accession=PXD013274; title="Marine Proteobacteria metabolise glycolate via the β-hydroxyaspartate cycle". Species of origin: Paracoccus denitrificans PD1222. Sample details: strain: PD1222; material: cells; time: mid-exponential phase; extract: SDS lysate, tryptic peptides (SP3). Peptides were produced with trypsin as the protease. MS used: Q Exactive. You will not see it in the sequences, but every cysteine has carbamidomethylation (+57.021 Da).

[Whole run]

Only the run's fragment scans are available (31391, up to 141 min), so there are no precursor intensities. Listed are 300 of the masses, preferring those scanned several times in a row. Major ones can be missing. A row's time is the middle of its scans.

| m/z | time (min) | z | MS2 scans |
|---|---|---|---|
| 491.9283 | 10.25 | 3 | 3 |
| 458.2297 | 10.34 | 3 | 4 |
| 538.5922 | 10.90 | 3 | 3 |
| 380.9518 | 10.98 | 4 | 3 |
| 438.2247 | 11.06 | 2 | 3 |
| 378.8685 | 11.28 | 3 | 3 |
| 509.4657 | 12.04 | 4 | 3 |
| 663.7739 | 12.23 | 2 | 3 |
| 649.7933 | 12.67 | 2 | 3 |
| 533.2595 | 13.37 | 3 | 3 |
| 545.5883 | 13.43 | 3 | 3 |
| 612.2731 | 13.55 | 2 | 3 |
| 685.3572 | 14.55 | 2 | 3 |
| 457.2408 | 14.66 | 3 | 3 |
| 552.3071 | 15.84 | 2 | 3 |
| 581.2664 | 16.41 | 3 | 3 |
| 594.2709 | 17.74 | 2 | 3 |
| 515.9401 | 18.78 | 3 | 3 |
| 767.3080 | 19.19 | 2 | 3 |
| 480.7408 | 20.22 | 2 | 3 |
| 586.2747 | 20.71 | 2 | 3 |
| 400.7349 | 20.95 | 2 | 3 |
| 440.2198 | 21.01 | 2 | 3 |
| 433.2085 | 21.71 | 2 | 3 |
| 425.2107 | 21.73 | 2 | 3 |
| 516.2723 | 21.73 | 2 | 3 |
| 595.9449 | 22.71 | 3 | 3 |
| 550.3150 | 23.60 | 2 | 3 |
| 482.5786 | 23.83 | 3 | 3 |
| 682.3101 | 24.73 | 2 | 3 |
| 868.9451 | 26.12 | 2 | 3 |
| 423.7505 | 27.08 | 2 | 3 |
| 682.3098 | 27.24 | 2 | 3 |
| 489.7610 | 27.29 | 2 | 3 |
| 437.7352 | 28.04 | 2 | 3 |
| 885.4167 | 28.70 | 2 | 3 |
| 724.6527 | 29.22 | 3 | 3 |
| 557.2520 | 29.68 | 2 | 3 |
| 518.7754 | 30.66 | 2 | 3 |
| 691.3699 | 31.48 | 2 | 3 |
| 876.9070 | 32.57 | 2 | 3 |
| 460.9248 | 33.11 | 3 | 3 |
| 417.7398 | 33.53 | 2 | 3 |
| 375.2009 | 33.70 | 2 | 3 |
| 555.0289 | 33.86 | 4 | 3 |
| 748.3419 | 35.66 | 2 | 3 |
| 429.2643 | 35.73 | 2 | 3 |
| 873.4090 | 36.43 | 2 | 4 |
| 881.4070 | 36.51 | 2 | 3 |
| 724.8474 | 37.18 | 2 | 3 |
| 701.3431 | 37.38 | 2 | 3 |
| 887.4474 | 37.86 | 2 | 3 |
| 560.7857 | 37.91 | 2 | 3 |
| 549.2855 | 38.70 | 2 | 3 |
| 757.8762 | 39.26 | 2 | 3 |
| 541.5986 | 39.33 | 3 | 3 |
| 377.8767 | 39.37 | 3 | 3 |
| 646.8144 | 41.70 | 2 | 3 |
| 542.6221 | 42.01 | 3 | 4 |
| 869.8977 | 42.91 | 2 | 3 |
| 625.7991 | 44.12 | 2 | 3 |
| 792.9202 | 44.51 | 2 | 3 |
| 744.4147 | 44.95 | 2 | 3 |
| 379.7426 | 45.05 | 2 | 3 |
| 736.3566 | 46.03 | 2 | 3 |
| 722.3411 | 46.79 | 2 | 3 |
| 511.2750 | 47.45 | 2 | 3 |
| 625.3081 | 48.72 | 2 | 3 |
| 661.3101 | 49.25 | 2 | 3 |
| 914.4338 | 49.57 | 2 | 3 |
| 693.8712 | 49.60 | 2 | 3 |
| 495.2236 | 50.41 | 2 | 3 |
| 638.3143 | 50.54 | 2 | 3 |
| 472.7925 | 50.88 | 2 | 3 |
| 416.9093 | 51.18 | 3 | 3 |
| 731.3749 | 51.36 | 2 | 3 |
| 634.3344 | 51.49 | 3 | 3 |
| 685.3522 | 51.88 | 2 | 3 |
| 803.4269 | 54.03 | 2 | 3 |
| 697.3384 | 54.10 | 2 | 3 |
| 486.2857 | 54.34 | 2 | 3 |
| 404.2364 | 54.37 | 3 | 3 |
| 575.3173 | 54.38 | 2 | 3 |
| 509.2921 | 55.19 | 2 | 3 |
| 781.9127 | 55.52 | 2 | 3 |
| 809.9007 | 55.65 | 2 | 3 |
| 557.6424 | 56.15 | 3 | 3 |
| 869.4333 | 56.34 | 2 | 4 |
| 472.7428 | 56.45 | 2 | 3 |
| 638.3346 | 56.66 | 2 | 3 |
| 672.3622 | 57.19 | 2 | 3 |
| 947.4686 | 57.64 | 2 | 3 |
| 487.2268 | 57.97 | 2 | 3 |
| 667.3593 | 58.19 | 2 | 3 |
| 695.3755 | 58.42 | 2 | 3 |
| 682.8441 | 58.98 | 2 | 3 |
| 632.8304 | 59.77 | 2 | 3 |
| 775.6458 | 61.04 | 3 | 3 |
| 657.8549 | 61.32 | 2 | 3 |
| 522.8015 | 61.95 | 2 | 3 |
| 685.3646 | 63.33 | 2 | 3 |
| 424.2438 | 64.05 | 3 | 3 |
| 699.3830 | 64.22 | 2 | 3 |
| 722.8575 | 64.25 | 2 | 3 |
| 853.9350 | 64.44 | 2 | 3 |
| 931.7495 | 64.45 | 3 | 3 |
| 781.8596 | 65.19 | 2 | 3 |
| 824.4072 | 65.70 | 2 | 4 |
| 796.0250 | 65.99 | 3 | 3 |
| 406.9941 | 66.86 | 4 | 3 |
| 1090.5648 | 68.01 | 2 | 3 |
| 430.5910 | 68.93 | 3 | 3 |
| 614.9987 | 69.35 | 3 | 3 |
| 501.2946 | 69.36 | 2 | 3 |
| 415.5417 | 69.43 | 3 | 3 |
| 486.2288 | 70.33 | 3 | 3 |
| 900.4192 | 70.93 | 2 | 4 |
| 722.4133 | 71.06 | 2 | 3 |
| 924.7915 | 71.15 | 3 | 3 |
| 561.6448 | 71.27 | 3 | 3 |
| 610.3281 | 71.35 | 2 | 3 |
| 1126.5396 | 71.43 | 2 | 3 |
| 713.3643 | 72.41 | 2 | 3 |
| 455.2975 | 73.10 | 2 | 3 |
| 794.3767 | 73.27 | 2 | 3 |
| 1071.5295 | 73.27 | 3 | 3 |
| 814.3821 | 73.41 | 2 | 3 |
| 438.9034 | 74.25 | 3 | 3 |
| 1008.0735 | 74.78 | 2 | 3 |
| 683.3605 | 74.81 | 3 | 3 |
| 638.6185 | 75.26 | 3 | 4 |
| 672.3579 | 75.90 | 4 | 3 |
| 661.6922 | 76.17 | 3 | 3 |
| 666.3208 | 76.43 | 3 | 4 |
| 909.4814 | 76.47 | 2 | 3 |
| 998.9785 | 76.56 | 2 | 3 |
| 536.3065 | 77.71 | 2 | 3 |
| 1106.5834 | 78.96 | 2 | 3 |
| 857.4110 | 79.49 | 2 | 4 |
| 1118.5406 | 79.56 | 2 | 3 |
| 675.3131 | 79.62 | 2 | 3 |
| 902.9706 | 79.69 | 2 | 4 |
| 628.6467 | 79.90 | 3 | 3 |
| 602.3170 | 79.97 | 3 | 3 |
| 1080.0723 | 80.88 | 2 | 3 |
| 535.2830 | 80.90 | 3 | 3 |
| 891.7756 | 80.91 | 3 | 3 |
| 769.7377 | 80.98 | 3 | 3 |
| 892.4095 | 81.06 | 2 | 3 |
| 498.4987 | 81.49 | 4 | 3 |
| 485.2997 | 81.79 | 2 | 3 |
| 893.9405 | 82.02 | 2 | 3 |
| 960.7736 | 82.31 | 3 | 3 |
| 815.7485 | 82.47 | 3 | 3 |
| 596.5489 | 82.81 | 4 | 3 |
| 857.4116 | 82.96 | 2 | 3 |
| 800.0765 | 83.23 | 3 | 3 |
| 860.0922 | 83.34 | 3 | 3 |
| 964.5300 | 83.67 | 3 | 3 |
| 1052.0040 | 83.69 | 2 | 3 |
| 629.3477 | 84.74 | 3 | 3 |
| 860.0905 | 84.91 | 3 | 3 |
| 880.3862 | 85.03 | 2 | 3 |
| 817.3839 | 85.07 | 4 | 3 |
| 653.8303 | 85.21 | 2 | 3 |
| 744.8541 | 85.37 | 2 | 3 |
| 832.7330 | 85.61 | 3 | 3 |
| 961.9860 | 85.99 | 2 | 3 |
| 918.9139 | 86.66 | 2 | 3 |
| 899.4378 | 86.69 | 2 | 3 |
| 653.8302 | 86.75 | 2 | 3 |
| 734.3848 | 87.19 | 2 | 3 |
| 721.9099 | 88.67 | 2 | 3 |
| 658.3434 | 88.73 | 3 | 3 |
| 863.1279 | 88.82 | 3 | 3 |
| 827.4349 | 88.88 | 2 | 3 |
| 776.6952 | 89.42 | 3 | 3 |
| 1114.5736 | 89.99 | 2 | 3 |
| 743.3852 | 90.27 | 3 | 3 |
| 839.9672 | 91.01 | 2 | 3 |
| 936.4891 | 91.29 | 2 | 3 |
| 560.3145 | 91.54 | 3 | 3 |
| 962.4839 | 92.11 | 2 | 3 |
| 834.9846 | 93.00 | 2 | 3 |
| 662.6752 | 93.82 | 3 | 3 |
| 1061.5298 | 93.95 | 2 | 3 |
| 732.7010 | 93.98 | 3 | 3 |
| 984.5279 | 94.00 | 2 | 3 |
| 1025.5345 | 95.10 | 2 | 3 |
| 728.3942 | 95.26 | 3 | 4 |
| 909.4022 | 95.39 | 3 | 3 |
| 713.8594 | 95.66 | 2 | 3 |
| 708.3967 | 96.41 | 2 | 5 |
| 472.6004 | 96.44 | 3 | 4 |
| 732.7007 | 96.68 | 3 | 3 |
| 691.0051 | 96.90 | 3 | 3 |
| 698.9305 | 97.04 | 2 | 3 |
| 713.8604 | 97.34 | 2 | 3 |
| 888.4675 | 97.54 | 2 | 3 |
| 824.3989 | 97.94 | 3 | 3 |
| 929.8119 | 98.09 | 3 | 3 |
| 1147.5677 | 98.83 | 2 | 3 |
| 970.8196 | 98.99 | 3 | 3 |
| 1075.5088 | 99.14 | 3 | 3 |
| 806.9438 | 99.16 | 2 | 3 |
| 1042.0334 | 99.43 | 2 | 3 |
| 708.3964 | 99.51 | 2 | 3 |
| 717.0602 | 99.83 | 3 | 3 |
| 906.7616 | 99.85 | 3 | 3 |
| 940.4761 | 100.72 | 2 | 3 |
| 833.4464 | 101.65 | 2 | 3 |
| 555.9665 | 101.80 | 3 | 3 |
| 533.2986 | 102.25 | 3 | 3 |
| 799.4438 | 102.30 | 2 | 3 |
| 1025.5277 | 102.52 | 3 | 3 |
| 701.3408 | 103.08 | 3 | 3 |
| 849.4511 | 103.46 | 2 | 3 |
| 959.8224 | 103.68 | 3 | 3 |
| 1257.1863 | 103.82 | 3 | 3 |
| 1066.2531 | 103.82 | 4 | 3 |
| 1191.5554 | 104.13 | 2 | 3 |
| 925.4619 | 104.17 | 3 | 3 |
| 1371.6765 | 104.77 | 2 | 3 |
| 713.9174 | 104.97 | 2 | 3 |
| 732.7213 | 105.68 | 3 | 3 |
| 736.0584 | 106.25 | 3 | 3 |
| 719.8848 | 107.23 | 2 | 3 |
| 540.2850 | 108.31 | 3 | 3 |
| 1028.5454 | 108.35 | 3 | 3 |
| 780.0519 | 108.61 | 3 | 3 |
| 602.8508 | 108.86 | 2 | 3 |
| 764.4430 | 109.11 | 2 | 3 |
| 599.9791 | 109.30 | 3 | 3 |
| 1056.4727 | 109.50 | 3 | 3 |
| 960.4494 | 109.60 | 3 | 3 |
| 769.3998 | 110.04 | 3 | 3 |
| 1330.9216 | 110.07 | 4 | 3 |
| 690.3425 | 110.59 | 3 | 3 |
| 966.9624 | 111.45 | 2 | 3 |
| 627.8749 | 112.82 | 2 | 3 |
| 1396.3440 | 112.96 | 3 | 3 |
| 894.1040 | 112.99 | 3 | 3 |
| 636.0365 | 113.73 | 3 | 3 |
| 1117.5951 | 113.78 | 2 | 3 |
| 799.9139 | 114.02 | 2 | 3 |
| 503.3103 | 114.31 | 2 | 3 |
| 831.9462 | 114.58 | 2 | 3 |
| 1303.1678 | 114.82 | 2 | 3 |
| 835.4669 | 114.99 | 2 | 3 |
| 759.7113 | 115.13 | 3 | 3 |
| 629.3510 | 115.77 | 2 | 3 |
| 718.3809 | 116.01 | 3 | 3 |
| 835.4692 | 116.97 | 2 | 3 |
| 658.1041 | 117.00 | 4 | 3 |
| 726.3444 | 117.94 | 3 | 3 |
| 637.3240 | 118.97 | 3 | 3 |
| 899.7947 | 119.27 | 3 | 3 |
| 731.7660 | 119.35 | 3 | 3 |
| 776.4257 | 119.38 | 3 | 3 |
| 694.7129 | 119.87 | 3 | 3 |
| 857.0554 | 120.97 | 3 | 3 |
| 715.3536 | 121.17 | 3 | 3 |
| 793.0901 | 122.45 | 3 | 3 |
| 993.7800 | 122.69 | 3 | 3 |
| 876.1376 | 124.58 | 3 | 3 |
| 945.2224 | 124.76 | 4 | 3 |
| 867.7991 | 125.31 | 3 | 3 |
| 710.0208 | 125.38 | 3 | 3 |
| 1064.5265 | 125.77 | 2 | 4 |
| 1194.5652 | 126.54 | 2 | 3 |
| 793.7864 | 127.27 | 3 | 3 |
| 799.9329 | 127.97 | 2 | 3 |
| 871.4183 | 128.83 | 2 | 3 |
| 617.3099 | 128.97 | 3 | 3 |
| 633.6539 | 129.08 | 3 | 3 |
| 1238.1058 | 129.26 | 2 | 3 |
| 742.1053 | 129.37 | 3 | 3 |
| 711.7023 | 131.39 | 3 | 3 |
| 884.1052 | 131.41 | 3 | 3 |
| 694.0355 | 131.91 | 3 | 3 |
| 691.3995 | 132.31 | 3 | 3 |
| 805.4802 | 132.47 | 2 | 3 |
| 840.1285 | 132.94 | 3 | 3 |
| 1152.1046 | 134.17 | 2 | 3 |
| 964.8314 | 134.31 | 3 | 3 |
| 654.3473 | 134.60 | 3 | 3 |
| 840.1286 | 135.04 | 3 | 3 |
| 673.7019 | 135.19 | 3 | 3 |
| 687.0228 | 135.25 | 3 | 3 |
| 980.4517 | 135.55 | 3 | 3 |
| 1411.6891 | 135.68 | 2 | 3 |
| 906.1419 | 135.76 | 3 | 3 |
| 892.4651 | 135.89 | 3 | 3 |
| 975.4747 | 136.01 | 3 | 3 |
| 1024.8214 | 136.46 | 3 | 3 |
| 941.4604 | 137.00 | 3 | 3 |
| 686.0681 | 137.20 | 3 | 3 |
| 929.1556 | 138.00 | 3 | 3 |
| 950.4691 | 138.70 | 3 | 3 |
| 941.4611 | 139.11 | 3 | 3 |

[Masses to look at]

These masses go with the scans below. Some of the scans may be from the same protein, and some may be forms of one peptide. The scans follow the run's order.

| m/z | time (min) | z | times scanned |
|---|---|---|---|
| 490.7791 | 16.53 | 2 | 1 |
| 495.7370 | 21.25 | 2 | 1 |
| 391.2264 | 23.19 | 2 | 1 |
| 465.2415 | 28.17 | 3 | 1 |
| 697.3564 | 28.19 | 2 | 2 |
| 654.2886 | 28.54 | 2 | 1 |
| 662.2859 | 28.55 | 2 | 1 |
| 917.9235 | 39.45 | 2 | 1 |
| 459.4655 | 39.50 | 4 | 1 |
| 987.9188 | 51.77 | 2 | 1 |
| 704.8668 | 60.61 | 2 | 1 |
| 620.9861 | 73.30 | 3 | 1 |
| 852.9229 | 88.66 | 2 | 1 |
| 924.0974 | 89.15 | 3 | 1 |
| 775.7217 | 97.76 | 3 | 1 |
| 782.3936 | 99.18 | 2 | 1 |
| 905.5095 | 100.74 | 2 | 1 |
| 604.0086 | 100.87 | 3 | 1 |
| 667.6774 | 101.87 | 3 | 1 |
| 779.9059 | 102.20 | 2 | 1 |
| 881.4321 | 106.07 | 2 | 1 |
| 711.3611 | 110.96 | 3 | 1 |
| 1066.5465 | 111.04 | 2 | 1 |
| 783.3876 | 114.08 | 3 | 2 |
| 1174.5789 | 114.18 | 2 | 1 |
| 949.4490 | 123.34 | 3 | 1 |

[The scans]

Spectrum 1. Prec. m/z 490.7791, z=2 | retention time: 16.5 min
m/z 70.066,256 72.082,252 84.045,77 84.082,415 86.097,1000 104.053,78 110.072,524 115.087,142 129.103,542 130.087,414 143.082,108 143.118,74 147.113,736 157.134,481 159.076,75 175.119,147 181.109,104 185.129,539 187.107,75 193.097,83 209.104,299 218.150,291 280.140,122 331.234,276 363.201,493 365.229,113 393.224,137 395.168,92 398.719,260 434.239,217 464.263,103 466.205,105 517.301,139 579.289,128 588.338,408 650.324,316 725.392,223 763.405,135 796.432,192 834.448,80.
Fragment assignments:
147.113 y1
218.150 y2
331.234 y3
517.301 y5
588.338 y6
725.392 y7
363.201 y7^2+
796.432 y8
398.719 y8^2+
434.239 y9^2+
185.129 b2
393.224 b4
464.263 b5
650.324 b7
763.405 b8
834.448 b9
129.103 y1-H2O
130.087 y1-NH3
157.134 a2
365.229 a4
115.087 int(AA-CO)
143.082 int(AA)
181.109 int(AH-CO)
209.104 int(AH)
280.140 int(AAH)
395.168 int(HAAD)
84.082 imm. K-NH3
86.097 imm. L/I
110.072 imm. H
Possible peptides:
1) LAAHAADLAK: very high

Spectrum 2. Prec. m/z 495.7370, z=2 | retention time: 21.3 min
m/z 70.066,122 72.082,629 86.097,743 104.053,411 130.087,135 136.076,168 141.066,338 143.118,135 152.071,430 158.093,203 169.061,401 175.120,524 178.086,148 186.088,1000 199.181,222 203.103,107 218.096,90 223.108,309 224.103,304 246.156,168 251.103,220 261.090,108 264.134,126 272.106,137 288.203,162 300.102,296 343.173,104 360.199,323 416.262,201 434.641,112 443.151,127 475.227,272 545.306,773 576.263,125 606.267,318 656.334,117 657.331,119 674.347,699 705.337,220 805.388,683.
Fragment assignments:
175.120 y1
288.203 y2
416.262 y3
545.306 y4
674.347 y5
805.388 y6
186.088 b2
656.334 y5-H2O
169.061 b2-NH3
300.102 b3-NH3
158.093 a2
261.090 int(ME)
86.097 imm. L/I
104.053 imm. M
Possible peptides:
1) ANMEEQLR: very high

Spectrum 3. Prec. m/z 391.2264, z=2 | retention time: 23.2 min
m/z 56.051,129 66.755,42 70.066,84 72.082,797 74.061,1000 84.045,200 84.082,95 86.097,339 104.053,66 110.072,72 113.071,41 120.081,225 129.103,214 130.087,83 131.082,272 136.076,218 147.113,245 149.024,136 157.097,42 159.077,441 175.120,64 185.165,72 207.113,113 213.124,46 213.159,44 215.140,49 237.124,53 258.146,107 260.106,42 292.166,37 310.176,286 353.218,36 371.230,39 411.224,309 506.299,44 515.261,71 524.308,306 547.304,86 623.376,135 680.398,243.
Fragment assignments:
147.113 y1
310.176 y2
411.224 y3
524.308 y4
623.376 y5
680.398 y6
159.077 b2
258.146 b3
371.230 b4
129.103 y1-H2O
130.087 y1-NH3
292.166 y2-H2O
506.299 y4-H2O
353.218 b4-H2O
74.061 a1
131.082 a2
157.097 int(GV)
185.165 int(VI-CO)
213.159 int(VI)
215.140 int(IT)
72.082 imm. V
84.082 imm. K-NH3
86.097 imm. L/I
136.076 imm. Y
Possible peptides:
1) TGVITYK: very high

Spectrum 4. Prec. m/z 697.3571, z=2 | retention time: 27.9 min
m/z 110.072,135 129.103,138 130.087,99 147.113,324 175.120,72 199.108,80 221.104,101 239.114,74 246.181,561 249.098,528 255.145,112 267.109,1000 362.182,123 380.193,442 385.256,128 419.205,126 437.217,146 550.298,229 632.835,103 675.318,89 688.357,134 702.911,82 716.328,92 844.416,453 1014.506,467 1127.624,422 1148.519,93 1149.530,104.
Fragment assignments:
147.113 y1
246.181 y2
844.416 y7
632.835 y11^2+
267.109 b2
380.193 b3
437.217 b4
550.298 b5
129.103 y1-H2O
130.087 y1-NH3
249.098 b2-H2O
362.182 b3-H2O
419.205 b4-H2O
239.114 a2
688.357 parent-H2O^2+
110.072 imm. H
Possible peptides:
1) EHLGLPDRDDVK: very high

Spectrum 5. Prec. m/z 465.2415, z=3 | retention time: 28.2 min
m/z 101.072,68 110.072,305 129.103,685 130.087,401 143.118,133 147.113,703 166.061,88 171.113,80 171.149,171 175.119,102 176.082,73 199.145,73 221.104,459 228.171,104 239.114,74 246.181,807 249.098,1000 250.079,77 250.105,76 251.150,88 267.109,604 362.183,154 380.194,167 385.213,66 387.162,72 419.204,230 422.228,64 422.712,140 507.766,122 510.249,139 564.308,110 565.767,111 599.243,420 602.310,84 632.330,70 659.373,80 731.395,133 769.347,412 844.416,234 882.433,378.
Same neutral mass as scan 4, in a different charge state and at about the same time. Shared peaks include that scan's b2, b3, y1, y2 and y7.
Fragment assignments:
147.113 y1
246.181 y2
844.416 y7
422.712 y7^2+
507.766 y9^2+
564.308 y10^2+
422.228 y11^3+
267.109 b2
380.194 b3
129.103 y1-H2O
130.087 y1-NH3
228.171 y2-H2O
249.098 b2-H2O
362.183 b3-H2O
419.204 b4-H2O
565.767 b10-H2O^2+
239.114 a2
143.118 int(LG-CO)
171.113 int(LG)
251.150 int(HL)
387.162 int(DRD)
599.243 int(PDRDD)
110.072 imm. H
Possible peptides:
1) EHLGLPDRDDVK: very high

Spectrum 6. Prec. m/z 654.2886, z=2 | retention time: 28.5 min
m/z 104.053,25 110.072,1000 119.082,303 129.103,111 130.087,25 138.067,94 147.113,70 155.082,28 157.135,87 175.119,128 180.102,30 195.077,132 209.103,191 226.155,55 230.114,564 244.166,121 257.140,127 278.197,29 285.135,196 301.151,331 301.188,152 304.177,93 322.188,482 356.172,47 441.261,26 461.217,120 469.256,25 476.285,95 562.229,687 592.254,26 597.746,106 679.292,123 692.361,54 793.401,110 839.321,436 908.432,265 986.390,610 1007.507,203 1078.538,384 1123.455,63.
Fragment assignments:
147.113 y1
244.166 y2
301.188 y3
461.217 y4
592.254 y5
679.292 y6
839.321 y7
986.390 y8
1123.455 y9
562.229 y9^2+
597.746 y10^2+
322.188 b3
469.256 b4
129.103 y1-H2O
130.087 y1-NH3
226.155 y2-H2O
304.177 b3-H2O
157.135 a2
441.261 a4
155.082 int(GP)
209.103 int(AH)
257.140 int(HF-CO)
285.135 int(HF)
356.172 int(AHF)
104.053 imm. M
110.072 imm. H
Possible peptides:
1) LAHFCSMCGPK: very high
Apparently also in the isolation window: TQAVDTTDLTSR, charge 2, m/z 654.33; its peaks: y1 175.119, b2 230.114, b3 301.151, y4 476.285, y6 692.361, y7 793.401, y8 908.432, y9 1007.507, y10 1078.538

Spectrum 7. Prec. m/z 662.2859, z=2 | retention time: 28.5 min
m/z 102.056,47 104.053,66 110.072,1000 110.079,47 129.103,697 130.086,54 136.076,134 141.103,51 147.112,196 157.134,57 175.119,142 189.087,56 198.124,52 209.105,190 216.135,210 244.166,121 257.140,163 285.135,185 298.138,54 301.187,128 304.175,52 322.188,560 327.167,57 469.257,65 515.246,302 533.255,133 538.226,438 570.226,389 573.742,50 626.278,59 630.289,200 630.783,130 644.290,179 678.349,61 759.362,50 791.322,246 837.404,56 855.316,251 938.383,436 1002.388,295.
Compared with scan 6, the neutral mass is about 15.99 Da heavier. The peaks in common include scan 6's b3, b4, y1, y2 and y3. Moved by the same mass, divided by the ion's charge: scan 6's y7 to 855.316, y8 to 1002.388, y9^2+ to 570.226.
Fragment assignments:
147.112 y1
244.166 y2
301.187 y3
855.316 y7
1002.388 y8
570.226 y9^2+
322.188 b3
469.257 b4
129.103 y1-H2O
130.086 y1-NH3
791.322 y7-CH4SO
938.383 y8-CH4SO
538.226 y9-CH4SO^2+
304.175 b3-H2O
157.134 a2
630.289 parent-CH4SO^2+
209.105 int(AH)
257.140 int(HF-CO)
285.135 int(HF)
104.053 imm. M
110.072 imm. H
Possible peptides:
1) LAHFCSM(ox)CGPK: very high

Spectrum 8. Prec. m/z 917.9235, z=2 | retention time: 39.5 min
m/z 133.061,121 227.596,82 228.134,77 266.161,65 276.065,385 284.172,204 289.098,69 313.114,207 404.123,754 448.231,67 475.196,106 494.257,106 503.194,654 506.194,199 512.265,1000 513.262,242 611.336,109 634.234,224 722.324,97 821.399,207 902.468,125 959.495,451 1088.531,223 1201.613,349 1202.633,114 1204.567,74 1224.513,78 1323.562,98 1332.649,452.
Fragment assignments:
284.172 y2
512.265 y4
611.336 y5
902.468 y8
959.495 y9
1088.531 y10
1201.613 y11
1332.649 y12
276.065 b2
404.123 b3
503.194 b4
634.234 b5
1224.513 b11
266.161 y2-H2O
494.257 y4-H2O
475.196 a4
228.134 int(QV)
289.098 int(CQ)
Possible peptides:
1) DCQVMIEGPGHVPMHK: very high

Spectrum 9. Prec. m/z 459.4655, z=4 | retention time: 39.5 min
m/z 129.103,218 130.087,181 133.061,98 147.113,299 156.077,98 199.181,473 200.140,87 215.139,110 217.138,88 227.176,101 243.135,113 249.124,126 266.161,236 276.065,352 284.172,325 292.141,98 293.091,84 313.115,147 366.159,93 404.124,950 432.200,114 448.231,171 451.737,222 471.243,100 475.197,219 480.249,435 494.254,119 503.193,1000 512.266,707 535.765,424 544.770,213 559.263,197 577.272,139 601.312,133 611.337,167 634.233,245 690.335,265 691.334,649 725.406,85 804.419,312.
The same neutral mass as scan 8, at another charge and at about the same time. The peaks in common include that scan's b2, b3, b4, b5, y2, y4 and y5.
Fragment assignments:
147.113 y1
284.172 y2
512.266 y4
611.337 y5
451.737 y8^2+
480.249 y9^2+
544.770 y10^2+
601.312 y11^2+
276.065 b2
404.124 b3
503.193 b4
634.233 b5
129.103 y1-H2O
130.087 y1-NH3
266.161 y2-H2O
494.254 y4-H2O
535.765 y10-H2O^2+
475.197 a4
215.139 int(IE-CO)
243.135 int(IE)
292.141 int(PGH)
366.159 int(PMH)
Possible peptides:
1) DCQVMIEGPGHVPMHK: very high

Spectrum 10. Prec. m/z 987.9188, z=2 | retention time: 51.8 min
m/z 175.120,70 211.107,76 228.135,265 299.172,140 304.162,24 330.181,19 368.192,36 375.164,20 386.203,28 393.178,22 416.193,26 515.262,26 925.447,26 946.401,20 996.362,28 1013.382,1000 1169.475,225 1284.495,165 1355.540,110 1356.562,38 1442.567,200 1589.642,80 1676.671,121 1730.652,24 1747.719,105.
Fragment assignments:
175.120 y1
304.162 y2
1013.382 y7
1169.475 y9
1284.495 y10
1355.540 y11
1442.567 y12
1589.642 y13
1676.671 y14
1747.719 y15
228.135 b2
299.172 b3
386.203 b4
996.362 y7-NH3
211.107 b2-NH3
368.192 b4-H2O
515.262 b5-H2O
393.178 int(ASFS)
Possible peptides:
1) VQASFSADGVPYCCEER: very high

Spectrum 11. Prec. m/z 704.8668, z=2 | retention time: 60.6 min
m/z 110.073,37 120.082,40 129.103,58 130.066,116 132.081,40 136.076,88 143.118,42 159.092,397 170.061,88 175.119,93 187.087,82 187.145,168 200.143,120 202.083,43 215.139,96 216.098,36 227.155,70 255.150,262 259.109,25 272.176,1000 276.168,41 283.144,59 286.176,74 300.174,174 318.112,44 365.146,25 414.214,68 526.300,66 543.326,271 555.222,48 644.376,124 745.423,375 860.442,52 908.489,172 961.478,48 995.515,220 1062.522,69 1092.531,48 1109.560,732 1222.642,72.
Fragment assignments:
175.119 y1
276.168 y2
543.326 y5
644.376 y6
745.423 y7
908.489 y8
995.515 y9
1109.560 y10
1222.642 y11
300.174 b2
414.214 b3
526.300 y5-NH3
1092.531 y10-NH3
272.176 a2
187.145 int(LT-CO)
202.083 int(NS)
215.139 int(LT)
365.146 int(NSY)
136.076 imm. Y
159.092 imm. W
Possible peptides:
1) WINSYTTPGLTR: very high

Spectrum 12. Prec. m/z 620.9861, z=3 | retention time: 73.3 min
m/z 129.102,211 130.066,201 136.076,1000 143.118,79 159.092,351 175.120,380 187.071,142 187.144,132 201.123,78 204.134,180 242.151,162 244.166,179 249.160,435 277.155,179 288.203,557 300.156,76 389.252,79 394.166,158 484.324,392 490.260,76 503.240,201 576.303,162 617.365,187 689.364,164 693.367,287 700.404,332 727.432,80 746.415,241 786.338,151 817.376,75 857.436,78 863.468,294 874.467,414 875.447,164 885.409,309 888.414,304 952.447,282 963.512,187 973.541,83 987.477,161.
Fragment assignments:
175.120 y1
389.252 y3
617.365 y5
746.415 y6
874.467 y7
973.541 y8
503.240 b4
817.376 b6
888.414 b7
987.477 b8
857.436 y7-NH3
159.092 imm. W
Possible peptides:
1) RNMTWQAVQEEVLTR: very high

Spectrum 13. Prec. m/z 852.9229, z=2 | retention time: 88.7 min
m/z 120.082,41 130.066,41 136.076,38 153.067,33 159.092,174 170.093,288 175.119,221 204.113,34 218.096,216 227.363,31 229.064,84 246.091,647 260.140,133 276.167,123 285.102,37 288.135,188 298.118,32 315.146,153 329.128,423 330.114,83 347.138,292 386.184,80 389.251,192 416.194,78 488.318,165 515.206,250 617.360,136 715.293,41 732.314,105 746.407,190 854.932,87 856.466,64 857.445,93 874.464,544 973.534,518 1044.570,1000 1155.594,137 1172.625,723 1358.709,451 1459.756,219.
Relative to scan 12, this peptide measures about 156.11 Da lighter. The peaks in common include that scan's y1, y3, y5, y6, y7 and y8. Shifted by that mass: that scan's b4 to 347.138 (b3 here), b7 to 732.314 (b6 here).
Fragment assignments:
175.119 y1
276.167 y2
389.251 y3
488.318 y4
617.360 y5
746.407 y6
874.464 y7
973.534 y8
1044.570 y9
1172.625 y10
1358.709 y11
1459.756 y12
246.091 b2
347.138 b3
732.314 b6
857.445 y7-NH3
1155.594 y10-NH3
229.064 b2-NH3
329.128 b3-H2O
330.114 b3-NH3
515.206 b4-H2O
715.293 b6-NH3
218.096 a2
260.140 int(TW-CO)
288.135 int(TW)
315.146 int(WQ)
386.184 int(WQA)
416.194 int(TWQ)
159.092 imm. W
Possible peptides:
1) NMTWQAVQEEVLTR: very high

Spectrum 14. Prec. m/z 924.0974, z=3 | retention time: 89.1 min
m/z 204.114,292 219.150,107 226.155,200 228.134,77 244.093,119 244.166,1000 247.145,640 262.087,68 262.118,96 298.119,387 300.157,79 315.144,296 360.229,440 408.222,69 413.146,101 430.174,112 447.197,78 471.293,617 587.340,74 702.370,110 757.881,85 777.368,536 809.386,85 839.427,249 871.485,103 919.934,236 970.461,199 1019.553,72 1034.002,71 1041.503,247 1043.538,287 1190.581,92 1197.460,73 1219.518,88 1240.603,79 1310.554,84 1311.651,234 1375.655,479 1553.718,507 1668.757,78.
Fragment assignments:
244.166 y2
587.340 y5
702.370 y6
839.427 y7
970.461 y8
1041.503 y9
1240.603 y11
1553.718 y14
777.368 y14^2+
1668.757 y15
919.934 y17^2+
315.144 b2
430.174 b3
226.155 y2-H2O
298.119 b2-NH3
413.146 b3-NH3
228.134 int(NL)
244.093 int(QD)
262.118 int(FN)
Possible peptides:
1) WQDQFNLGLDPDTAQAMHDETLPK: very high
Apparently also in the isolation window: FVILGGAM(ox)GDTALDPAGVK, charge 2, m/z 924.48; its peaks: b2 247.145, b3 360.229, y5 471.293, y9 871.485, y11 1043.538, y12 1190.581, y15 1375.655

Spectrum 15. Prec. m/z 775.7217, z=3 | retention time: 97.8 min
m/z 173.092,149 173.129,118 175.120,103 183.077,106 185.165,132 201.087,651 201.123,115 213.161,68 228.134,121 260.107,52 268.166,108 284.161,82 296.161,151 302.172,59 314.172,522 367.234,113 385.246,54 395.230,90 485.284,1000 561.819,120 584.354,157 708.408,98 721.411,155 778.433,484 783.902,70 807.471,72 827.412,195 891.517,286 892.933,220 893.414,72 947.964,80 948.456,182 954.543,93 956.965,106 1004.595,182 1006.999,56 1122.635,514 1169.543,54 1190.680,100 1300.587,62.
Fragment assignments:
175.120 y1
485.284 y4
584.354 y5
721.411 y6
778.433 y7
891.517 y8
1004.595 y9
1190.680 y10
783.902 y13^2+
827.412 y14^2+
892.933 y15^2+
956.965 y16^2+
201.087 b2
314.172 b3
947.964 y16-H2O^2+
948.456 y16-NH3^2+
183.077 b2-H2O
296.161 b3-H2O
395.230 b4-H2O
173.092 a2
185.165 int(LV-CO)
213.161 int(LV)
228.134 int(VQ)
260.107 int(QM)
Possible peptides:
1) EALVQMSSCEWLLGHVPVNR: very high

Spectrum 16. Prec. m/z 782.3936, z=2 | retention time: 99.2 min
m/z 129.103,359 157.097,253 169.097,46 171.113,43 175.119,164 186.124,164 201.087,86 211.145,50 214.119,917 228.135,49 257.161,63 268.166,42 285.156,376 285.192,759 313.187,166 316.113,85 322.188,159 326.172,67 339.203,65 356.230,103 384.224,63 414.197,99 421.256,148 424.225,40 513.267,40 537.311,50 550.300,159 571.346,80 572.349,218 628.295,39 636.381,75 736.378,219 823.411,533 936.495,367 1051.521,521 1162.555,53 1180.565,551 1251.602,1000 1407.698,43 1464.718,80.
Fragment assignments:
175.119 y1
322.188 y2
421.256 y3
550.300 y4
736.378 y5
823.411 y6
936.495 y7
1051.521 y8
1180.565 y9
1251.602 y10
1407.698 y12
1464.718 y13
157.097 b2
214.119 b3
313.187 b4
384.224 b5
513.267 b6
628.295 b7
1162.555 y9-H2O
129.103 a2
186.124 a3
285.192 a4
356.230 a5
171.113 int(VA)
201.087 int(AE)
228.135 int(GVA)
285.156 int(GGVA)
316.113 int(AED)
Possible peptides:
1) VGGVAEDLSWEVFR: very high

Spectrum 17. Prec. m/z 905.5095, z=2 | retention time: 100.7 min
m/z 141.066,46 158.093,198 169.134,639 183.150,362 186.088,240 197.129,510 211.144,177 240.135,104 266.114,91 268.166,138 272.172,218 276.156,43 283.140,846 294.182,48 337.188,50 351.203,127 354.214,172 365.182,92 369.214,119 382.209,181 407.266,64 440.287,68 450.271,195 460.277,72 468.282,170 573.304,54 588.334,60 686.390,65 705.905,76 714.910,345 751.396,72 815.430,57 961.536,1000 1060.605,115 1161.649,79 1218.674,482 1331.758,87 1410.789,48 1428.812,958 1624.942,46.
Fragment assignments:
276.156 y2
460.277 y4
588.334 y5
751.396 y6
961.536 y8
1060.605 y9
1161.649 y10
1218.674 y11
1331.758 y12
1428.812 y13
714.910 y13^2+
1624.942 y15
186.088 b2
283.140 b3
382.209 b4
1410.789 y13-H2O
705.905 y13-H2O^2+
266.114 b3-NH3
365.182 b4-NH3
158.093 a2
354.214 a4
169.134 int(PV-CO)
183.150 int(PI-CO)
197.129 int(PV)
211.144 int(PI)
268.166 int(APV)
294.182 int(PVP)
369.214 int(PIGT)
407.266 int(PVPI)
468.282 int(PIGTV)
573.304 int(PLYQA)
686.390 int(PLYQAL)
Possible peptides:
1) NAPVPIGTVPLYQALEK: very high

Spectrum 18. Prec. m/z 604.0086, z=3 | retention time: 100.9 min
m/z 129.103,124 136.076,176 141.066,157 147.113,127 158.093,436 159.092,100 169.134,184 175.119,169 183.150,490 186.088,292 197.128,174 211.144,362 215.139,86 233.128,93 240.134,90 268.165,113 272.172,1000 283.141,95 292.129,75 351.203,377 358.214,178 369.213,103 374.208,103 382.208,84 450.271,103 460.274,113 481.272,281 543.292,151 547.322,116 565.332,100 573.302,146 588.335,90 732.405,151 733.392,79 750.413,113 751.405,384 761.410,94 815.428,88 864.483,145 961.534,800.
The same neutral mass as scan 17, at another charge and at about the same time. Recurring here: that scan's b2, b3, b4, y4, y5, y6 and y8.
Fragment assignments:
147.113 y1
460.274 y4
588.335 y5
751.405 y6
864.483 y7
961.534 y8
481.272 y8^2+
186.088 b2
283.141 b3
382.208 b4
750.413 b8
129.103 y1-H2O
732.405 b8-H2O
733.392 b8-NH3
158.093 a2
169.134 int(PV-CO)
183.150 int(PI-CO)
197.128 int(PV)
211.144 int(PI)
268.165 int(APV)
292.129 int(YQ)
369.213 int(PIGT)
374.208 int(PLY)
565.332 int(PVPIGT)
573.302 int(PLYQA)
136.076 imm. Y
Possible peptides:
1) NAPVPIGTVPLYQALEK: very high

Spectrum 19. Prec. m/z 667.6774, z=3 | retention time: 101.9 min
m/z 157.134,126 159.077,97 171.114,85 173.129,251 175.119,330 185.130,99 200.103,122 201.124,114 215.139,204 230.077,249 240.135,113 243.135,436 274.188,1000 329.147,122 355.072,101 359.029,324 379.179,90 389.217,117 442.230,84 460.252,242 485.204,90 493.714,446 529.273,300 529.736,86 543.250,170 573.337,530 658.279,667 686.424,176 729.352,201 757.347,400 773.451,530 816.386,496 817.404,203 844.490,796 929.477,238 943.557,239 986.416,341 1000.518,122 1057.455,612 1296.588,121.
Fragment assignments:
175.119 y1
529.273 y4
729.352 y6
816.386 y7
929.477 y8
243.135 b2
215.139 a2
Possible peptides:
1) IELPSYVAQALSAEPQER: high
Apparently also in the isolation window: REDAADVNDAVASIIADVR, charge 3, m/z 667.34; its peaks: y2 274.188, y3 389.217, y4 460.252, b5 543.250, y5 573.337, b6 658.279, y6 686.424, b7 757.347, y7 773.451, y8 844.490, y9 943.557, b9 986.416, b10 1057.455

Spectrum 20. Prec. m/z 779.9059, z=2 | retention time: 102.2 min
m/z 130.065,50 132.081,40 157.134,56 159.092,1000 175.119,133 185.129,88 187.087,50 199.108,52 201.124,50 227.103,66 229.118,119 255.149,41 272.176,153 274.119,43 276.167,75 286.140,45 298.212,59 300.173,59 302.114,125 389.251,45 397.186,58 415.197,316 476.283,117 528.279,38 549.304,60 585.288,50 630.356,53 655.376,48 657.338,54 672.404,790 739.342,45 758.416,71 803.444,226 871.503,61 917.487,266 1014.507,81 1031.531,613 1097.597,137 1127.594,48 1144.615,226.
Fragment assignments:
175.119 y1
276.167 y2
389.251 y3
476.283 y4
672.404 y6
803.444 y7
917.487 y8
1031.531 y9
1144.615 y10
229.118 b2
415.197 b3
528.279 b4
655.376 y6-NH3
1014.507 y9-NH3
1127.594 y10-NH3
657.338 y11-NH3^2+
397.186 b3-H2O
739.342 b6-NH3
201.124 a2
272.176 int(WL-CO)
274.119 int(DW-CO)
300.173 int(WL)
302.114 int(DW)
159.092 imm. W
Possible peptides:
1) IDWLNNMPVSLTR: very high
Apparently also in the isolation window: ALLLDEPTSALDPELQQEVVR, charge 3, m/z 779.42; its peaks: b2 185.129, b3 298.212, y5 630.356, y6 758.416, y7 871.503, y9 1097.597

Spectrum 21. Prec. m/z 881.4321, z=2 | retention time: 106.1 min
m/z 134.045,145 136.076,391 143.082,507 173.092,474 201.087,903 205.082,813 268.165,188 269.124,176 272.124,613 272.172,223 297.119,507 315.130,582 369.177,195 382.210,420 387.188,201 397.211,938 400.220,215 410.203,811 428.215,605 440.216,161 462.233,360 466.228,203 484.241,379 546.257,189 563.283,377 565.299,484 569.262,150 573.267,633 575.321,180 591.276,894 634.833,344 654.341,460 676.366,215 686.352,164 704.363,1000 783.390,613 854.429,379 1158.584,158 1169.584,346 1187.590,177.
Fragment assignments:
134.045 y1
205.082 y2
315.130 b4
428.215 b5
591.276 b6
704.363 b7
1187.590 b12
297.119 b4-H2O
410.203 b5-H2O
573.267 b6-H2O
686.352 b7-H2O
1169.584 b12-H2O
400.220 a5
563.283 a6
676.366 a7
143.082 int(AA)
173.092 int(AE-CO)
201.087 int(AE)
268.165 int(PVA)
272.124 int(AEA)
387.188 int(VAES)
397.211 int(PVAE)
484.241 int(PVAES)
136.076 imm. Y
Possible peptides:
1) EGGALYLPVAESVAEAAD: high

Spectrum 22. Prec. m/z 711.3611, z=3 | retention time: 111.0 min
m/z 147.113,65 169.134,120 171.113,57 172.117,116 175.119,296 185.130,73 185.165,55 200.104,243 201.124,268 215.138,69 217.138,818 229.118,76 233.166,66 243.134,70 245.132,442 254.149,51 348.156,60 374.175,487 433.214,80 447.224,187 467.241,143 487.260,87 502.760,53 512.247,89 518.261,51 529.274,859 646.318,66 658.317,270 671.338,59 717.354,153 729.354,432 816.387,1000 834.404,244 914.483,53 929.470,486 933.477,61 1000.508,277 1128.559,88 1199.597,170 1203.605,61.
Compared with scan 19, this peptide measures about 131.05 Da heavier. Shared peaks include that scan's y1, y4, y6, y7 and y8.
Fragment assignments:
175.119 y1
529.274 y4
658.317 y5
729.354 y6
816.387 y7
929.470 y8
1000.508 y9
1128.559 y10
1199.597 y11
245.132 b2
374.175 b3
487.260 b4
671.338 b6
834.404 b7
933.477 b8
1203.605 b11
512.247 y4-NH3
217.138 a2
171.113 int(VA)
185.130 int(AL)
200.104 int(AQ)
201.124 int(LS)
215.138 int(IE-CO)
243.134 int(IE)
348.156 int(PSY)
447.224 int(PSYV)
518.261 int(PSYVA)
646.318 int(PSYVAQ)
Possible peptides:
1) MIELPSYVAQALSAEPQER: very high

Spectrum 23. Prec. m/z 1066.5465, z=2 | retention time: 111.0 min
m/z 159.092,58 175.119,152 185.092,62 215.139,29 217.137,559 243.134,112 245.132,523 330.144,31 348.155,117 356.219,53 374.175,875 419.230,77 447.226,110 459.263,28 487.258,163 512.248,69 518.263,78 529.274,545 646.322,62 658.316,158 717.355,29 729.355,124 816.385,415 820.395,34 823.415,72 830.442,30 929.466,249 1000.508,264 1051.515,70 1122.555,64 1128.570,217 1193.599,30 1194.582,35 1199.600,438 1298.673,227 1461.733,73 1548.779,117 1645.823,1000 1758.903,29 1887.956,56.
The same neutral mass as scan 22, in a different charge state and at about the same time. The peaks in common include scan 22's y4, y5, y6, y7, y8, y9, y10 and y11.
Fragment assignments:
175.119 y1
529.274 y4
658.316 y5
729.355 y6
816.385 y7
929.466 y8
1000.508 y9
1128.570 y10
1199.600 y11
1298.673 y12
1461.733 y13
1548.779 y14
1645.823 y15
823.415 y15^2+
1758.903 y16
1887.956 y17
245.132 b2
374.175 b3
487.258 b4
512.248 y4-NH3
217.137 a2
459.263 a4
185.092 int(PS)
215.139 int(IE-CO)
243.134 int(IE)
330.144 int(PSY-H2O)
348.155 int(PSY)
356.219 int(IEL)
447.226 int(PSYV)
518.263 int(PSYVA)
646.322 int(PSYVAQ)
Possible peptides:
1) MIELPSYVAQALSAEPQER: high

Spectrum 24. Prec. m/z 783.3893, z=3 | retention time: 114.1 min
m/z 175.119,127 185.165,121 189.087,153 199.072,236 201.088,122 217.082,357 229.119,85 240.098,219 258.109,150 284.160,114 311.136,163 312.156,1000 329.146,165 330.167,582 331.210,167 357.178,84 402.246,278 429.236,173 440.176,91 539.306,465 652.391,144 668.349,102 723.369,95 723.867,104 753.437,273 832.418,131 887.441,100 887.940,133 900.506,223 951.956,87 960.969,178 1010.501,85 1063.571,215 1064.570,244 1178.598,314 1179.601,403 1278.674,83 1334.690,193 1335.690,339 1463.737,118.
Fragment assignments:
175.119 y1
331.210 y3
402.246 y4
539.306 y5
652.391 y6
753.437 y7
900.506 y8
1063.571 y9
1178.598 y10
1334.690 y12
217.082 b2
330.167 b3
429.236 b4
723.369 y13-NH3^2+
887.441 y16-NH3^2+
951.956 y17-NH3^2+
199.072 b2-H2O
312.156 b3-H2O
189.087 a2
201.088 int(AE)
229.119 int(VE)
240.098 int(EQ-H2O)
258.109 int(EQ)
311.136 int(EQA-H2O)
329.146 int(EQA)
357.178 int(VEQ)
723.867 y13-NH3^2+ isotope
887.940 y16-NH3^2+ isotope
1064.570 y9 isotope
1179.601 y10 isotope
Possible peptides:
1) DTLVEQAEQGVDYFTIHAGVR: very high

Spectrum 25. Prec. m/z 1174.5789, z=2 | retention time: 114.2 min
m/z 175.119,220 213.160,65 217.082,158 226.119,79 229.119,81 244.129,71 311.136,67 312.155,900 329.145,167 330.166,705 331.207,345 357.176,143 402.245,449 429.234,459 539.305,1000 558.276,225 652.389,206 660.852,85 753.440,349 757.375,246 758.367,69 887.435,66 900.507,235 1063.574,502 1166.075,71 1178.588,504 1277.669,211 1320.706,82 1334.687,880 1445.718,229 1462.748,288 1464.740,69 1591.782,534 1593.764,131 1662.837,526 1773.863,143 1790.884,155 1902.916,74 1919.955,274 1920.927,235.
Same neutral mass as scan 24, in a different charge state and at about the same time. Shared peaks include scan 24's y4, y5, y6, y7, y8, y9, y10 and y12.
Fragment assignments:
175.119 y1
331.207 y3
402.245 y4
539.305 y5
652.389 y6
753.440 y7
900.507 y8
1063.574 y9
1178.588 y10
1277.669 y11
1334.687 y12
1462.748 y13
1591.782 y14
1662.837 y15
1790.884 y16
217.082 b2
330.166 b3
429.234 b4
558.276 b5
757.375 b7
1445.718 y13-NH3
1773.863 y16-NH3
887.435 y16-NH3^2+
1902.916 y17-NH3
312.155 b3-H2O
1166.075 parent-NH3^2+
213.160 int(LV)
229.119 int(VE)
311.136 int(EQA-H2O)
329.145 int(EQA)
357.176 int(VEQ)
Possible peptides:
1) DTLVEQAEQGVDYFTIHAGVR: very high

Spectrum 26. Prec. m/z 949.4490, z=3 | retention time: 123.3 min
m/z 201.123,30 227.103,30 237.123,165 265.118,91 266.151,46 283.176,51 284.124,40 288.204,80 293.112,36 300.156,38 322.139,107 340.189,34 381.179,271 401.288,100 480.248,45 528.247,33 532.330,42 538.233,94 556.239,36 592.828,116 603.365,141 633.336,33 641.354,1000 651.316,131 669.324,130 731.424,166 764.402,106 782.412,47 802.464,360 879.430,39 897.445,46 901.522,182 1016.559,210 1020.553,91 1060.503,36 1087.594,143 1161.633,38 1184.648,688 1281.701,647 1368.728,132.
Fragment assignments:
288.204 y2
401.288 y3
532.330 y4
603.365 y5
731.424 y6
802.464 y7
901.522 y8
1016.559 y9
1087.594 y10
1184.648 y11
592.828 y11^2+
1281.701 y12
641.354 y12^2+
1368.728 y13
265.118 b2
322.139 b3
556.239 b5
669.324 b6
782.412 b7
897.445 b8
1060.503 b9
538.233 b5-H2O
651.316 b6-H2O
764.402 b7-H2O
879.430 b8-H2O
237.123 a2
528.247 a5
266.151 int(PPA)
284.124 int(PAD)
293.112 int(YE)
381.179 int(PPAD)
480.248 int(PPADV)
Possible peptides:
1) TYGYALLDYEECSPPADVAQAMLLR: very high

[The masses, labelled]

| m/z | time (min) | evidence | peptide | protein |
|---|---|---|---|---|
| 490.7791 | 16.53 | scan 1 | LAAHAADLAK | thiC |
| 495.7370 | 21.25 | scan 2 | ANMEEQLR | thiC |
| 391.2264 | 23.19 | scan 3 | TGVITYK | thiC |
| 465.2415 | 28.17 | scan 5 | EHLGLPDRDDVK | thiC |
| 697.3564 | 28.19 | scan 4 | EHLGLPDRDDVK | thiC |
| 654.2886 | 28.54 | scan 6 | LAHFCSMCGPK | thiC |
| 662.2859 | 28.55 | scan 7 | LAHFCSM(ox)CGPK | thiC |
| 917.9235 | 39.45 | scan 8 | DCQVMIEGPGHVPMHK | thiC |
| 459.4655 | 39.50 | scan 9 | DCQVMIEGPGHVPMHK | thiC |
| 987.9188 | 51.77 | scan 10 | VQASFSADGVPYCCEER | Transcriptional regulator, GntR family (A1B3V3) |
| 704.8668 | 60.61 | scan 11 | WINSYTTPGLTR | Transcriptional regulator, GntR family (A1B3V3) |
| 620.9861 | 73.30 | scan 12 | RNMTWQAVQEEVLTR | Transcriptional regulator, GntR family (A1B3V3) |
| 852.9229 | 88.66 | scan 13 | NMTWQAVQEEVLTR | Transcriptional regulator, GntR family (A1B3V3) |
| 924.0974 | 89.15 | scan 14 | WQDQFNLGLDPDTAQAMHDETLPK | thiC |
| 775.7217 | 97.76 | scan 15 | EALVQMSSCEWLLGHVPVNR | Transcriptional regulator, GntR family (A1B3V3) |
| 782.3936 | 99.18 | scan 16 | VGGVAEDLSWEVFR | thiC |
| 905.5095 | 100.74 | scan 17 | NAPVPIGTVPLYQALEK | thiC |
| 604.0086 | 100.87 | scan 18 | NAPVPIGTVPLYQALEK | thiC |
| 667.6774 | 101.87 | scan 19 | IELPSYVAQALSAEPQER | Transcriptional regulator, GntR family (A1B3V3) |
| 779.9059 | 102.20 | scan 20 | IDWLNNMPVSLTR | Transcriptional regulator, GntR family (A1B3V3) |
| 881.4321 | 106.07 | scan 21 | EGGALYLPVAESVAEAAD | thiC |
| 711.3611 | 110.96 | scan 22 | MIELPSYVAQALSAEPQER | Transcriptional regulator, GntR family (A1B3V3) |
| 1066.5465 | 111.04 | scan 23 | MIELPSYVAQALSAEPQER | Transcriptional regulator, GntR family (A1B3V3) |
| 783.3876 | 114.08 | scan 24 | DTLVEQAEQGVDYFTIHAGVR | thiC |
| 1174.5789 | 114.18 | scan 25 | DTLVEQAEQGVDYFTIHAGVR | thiC |
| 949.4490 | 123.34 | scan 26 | TYGYALLDYEECSPPADVAQAMLLR | Transcriptional regulator, GntR family (A1B3V3) |

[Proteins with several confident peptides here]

- Scans 1, 2, 3, 4, 5, 6, 7, 8, 9, 14, 16, 17, 18, 21, 24 and 25: 11 peptides of Phosphomethylpyrimidine synthase (thiC, A1B684). These scans cover residues 252-303, 393-408, 411-418, 466-494, 515-538, 543-553 and 582-599 of its 599 residues.
- Scans 10, 11, 12, 13, 15, 19, 20, 22, 23 and 26: 9 peptides of Transcriptional regulator, GntR family (Pden_2105, A1B3V3). These scans cover residues 1-19, 22-36, 111-135, 143-191 and 224-236 of its 249 residues.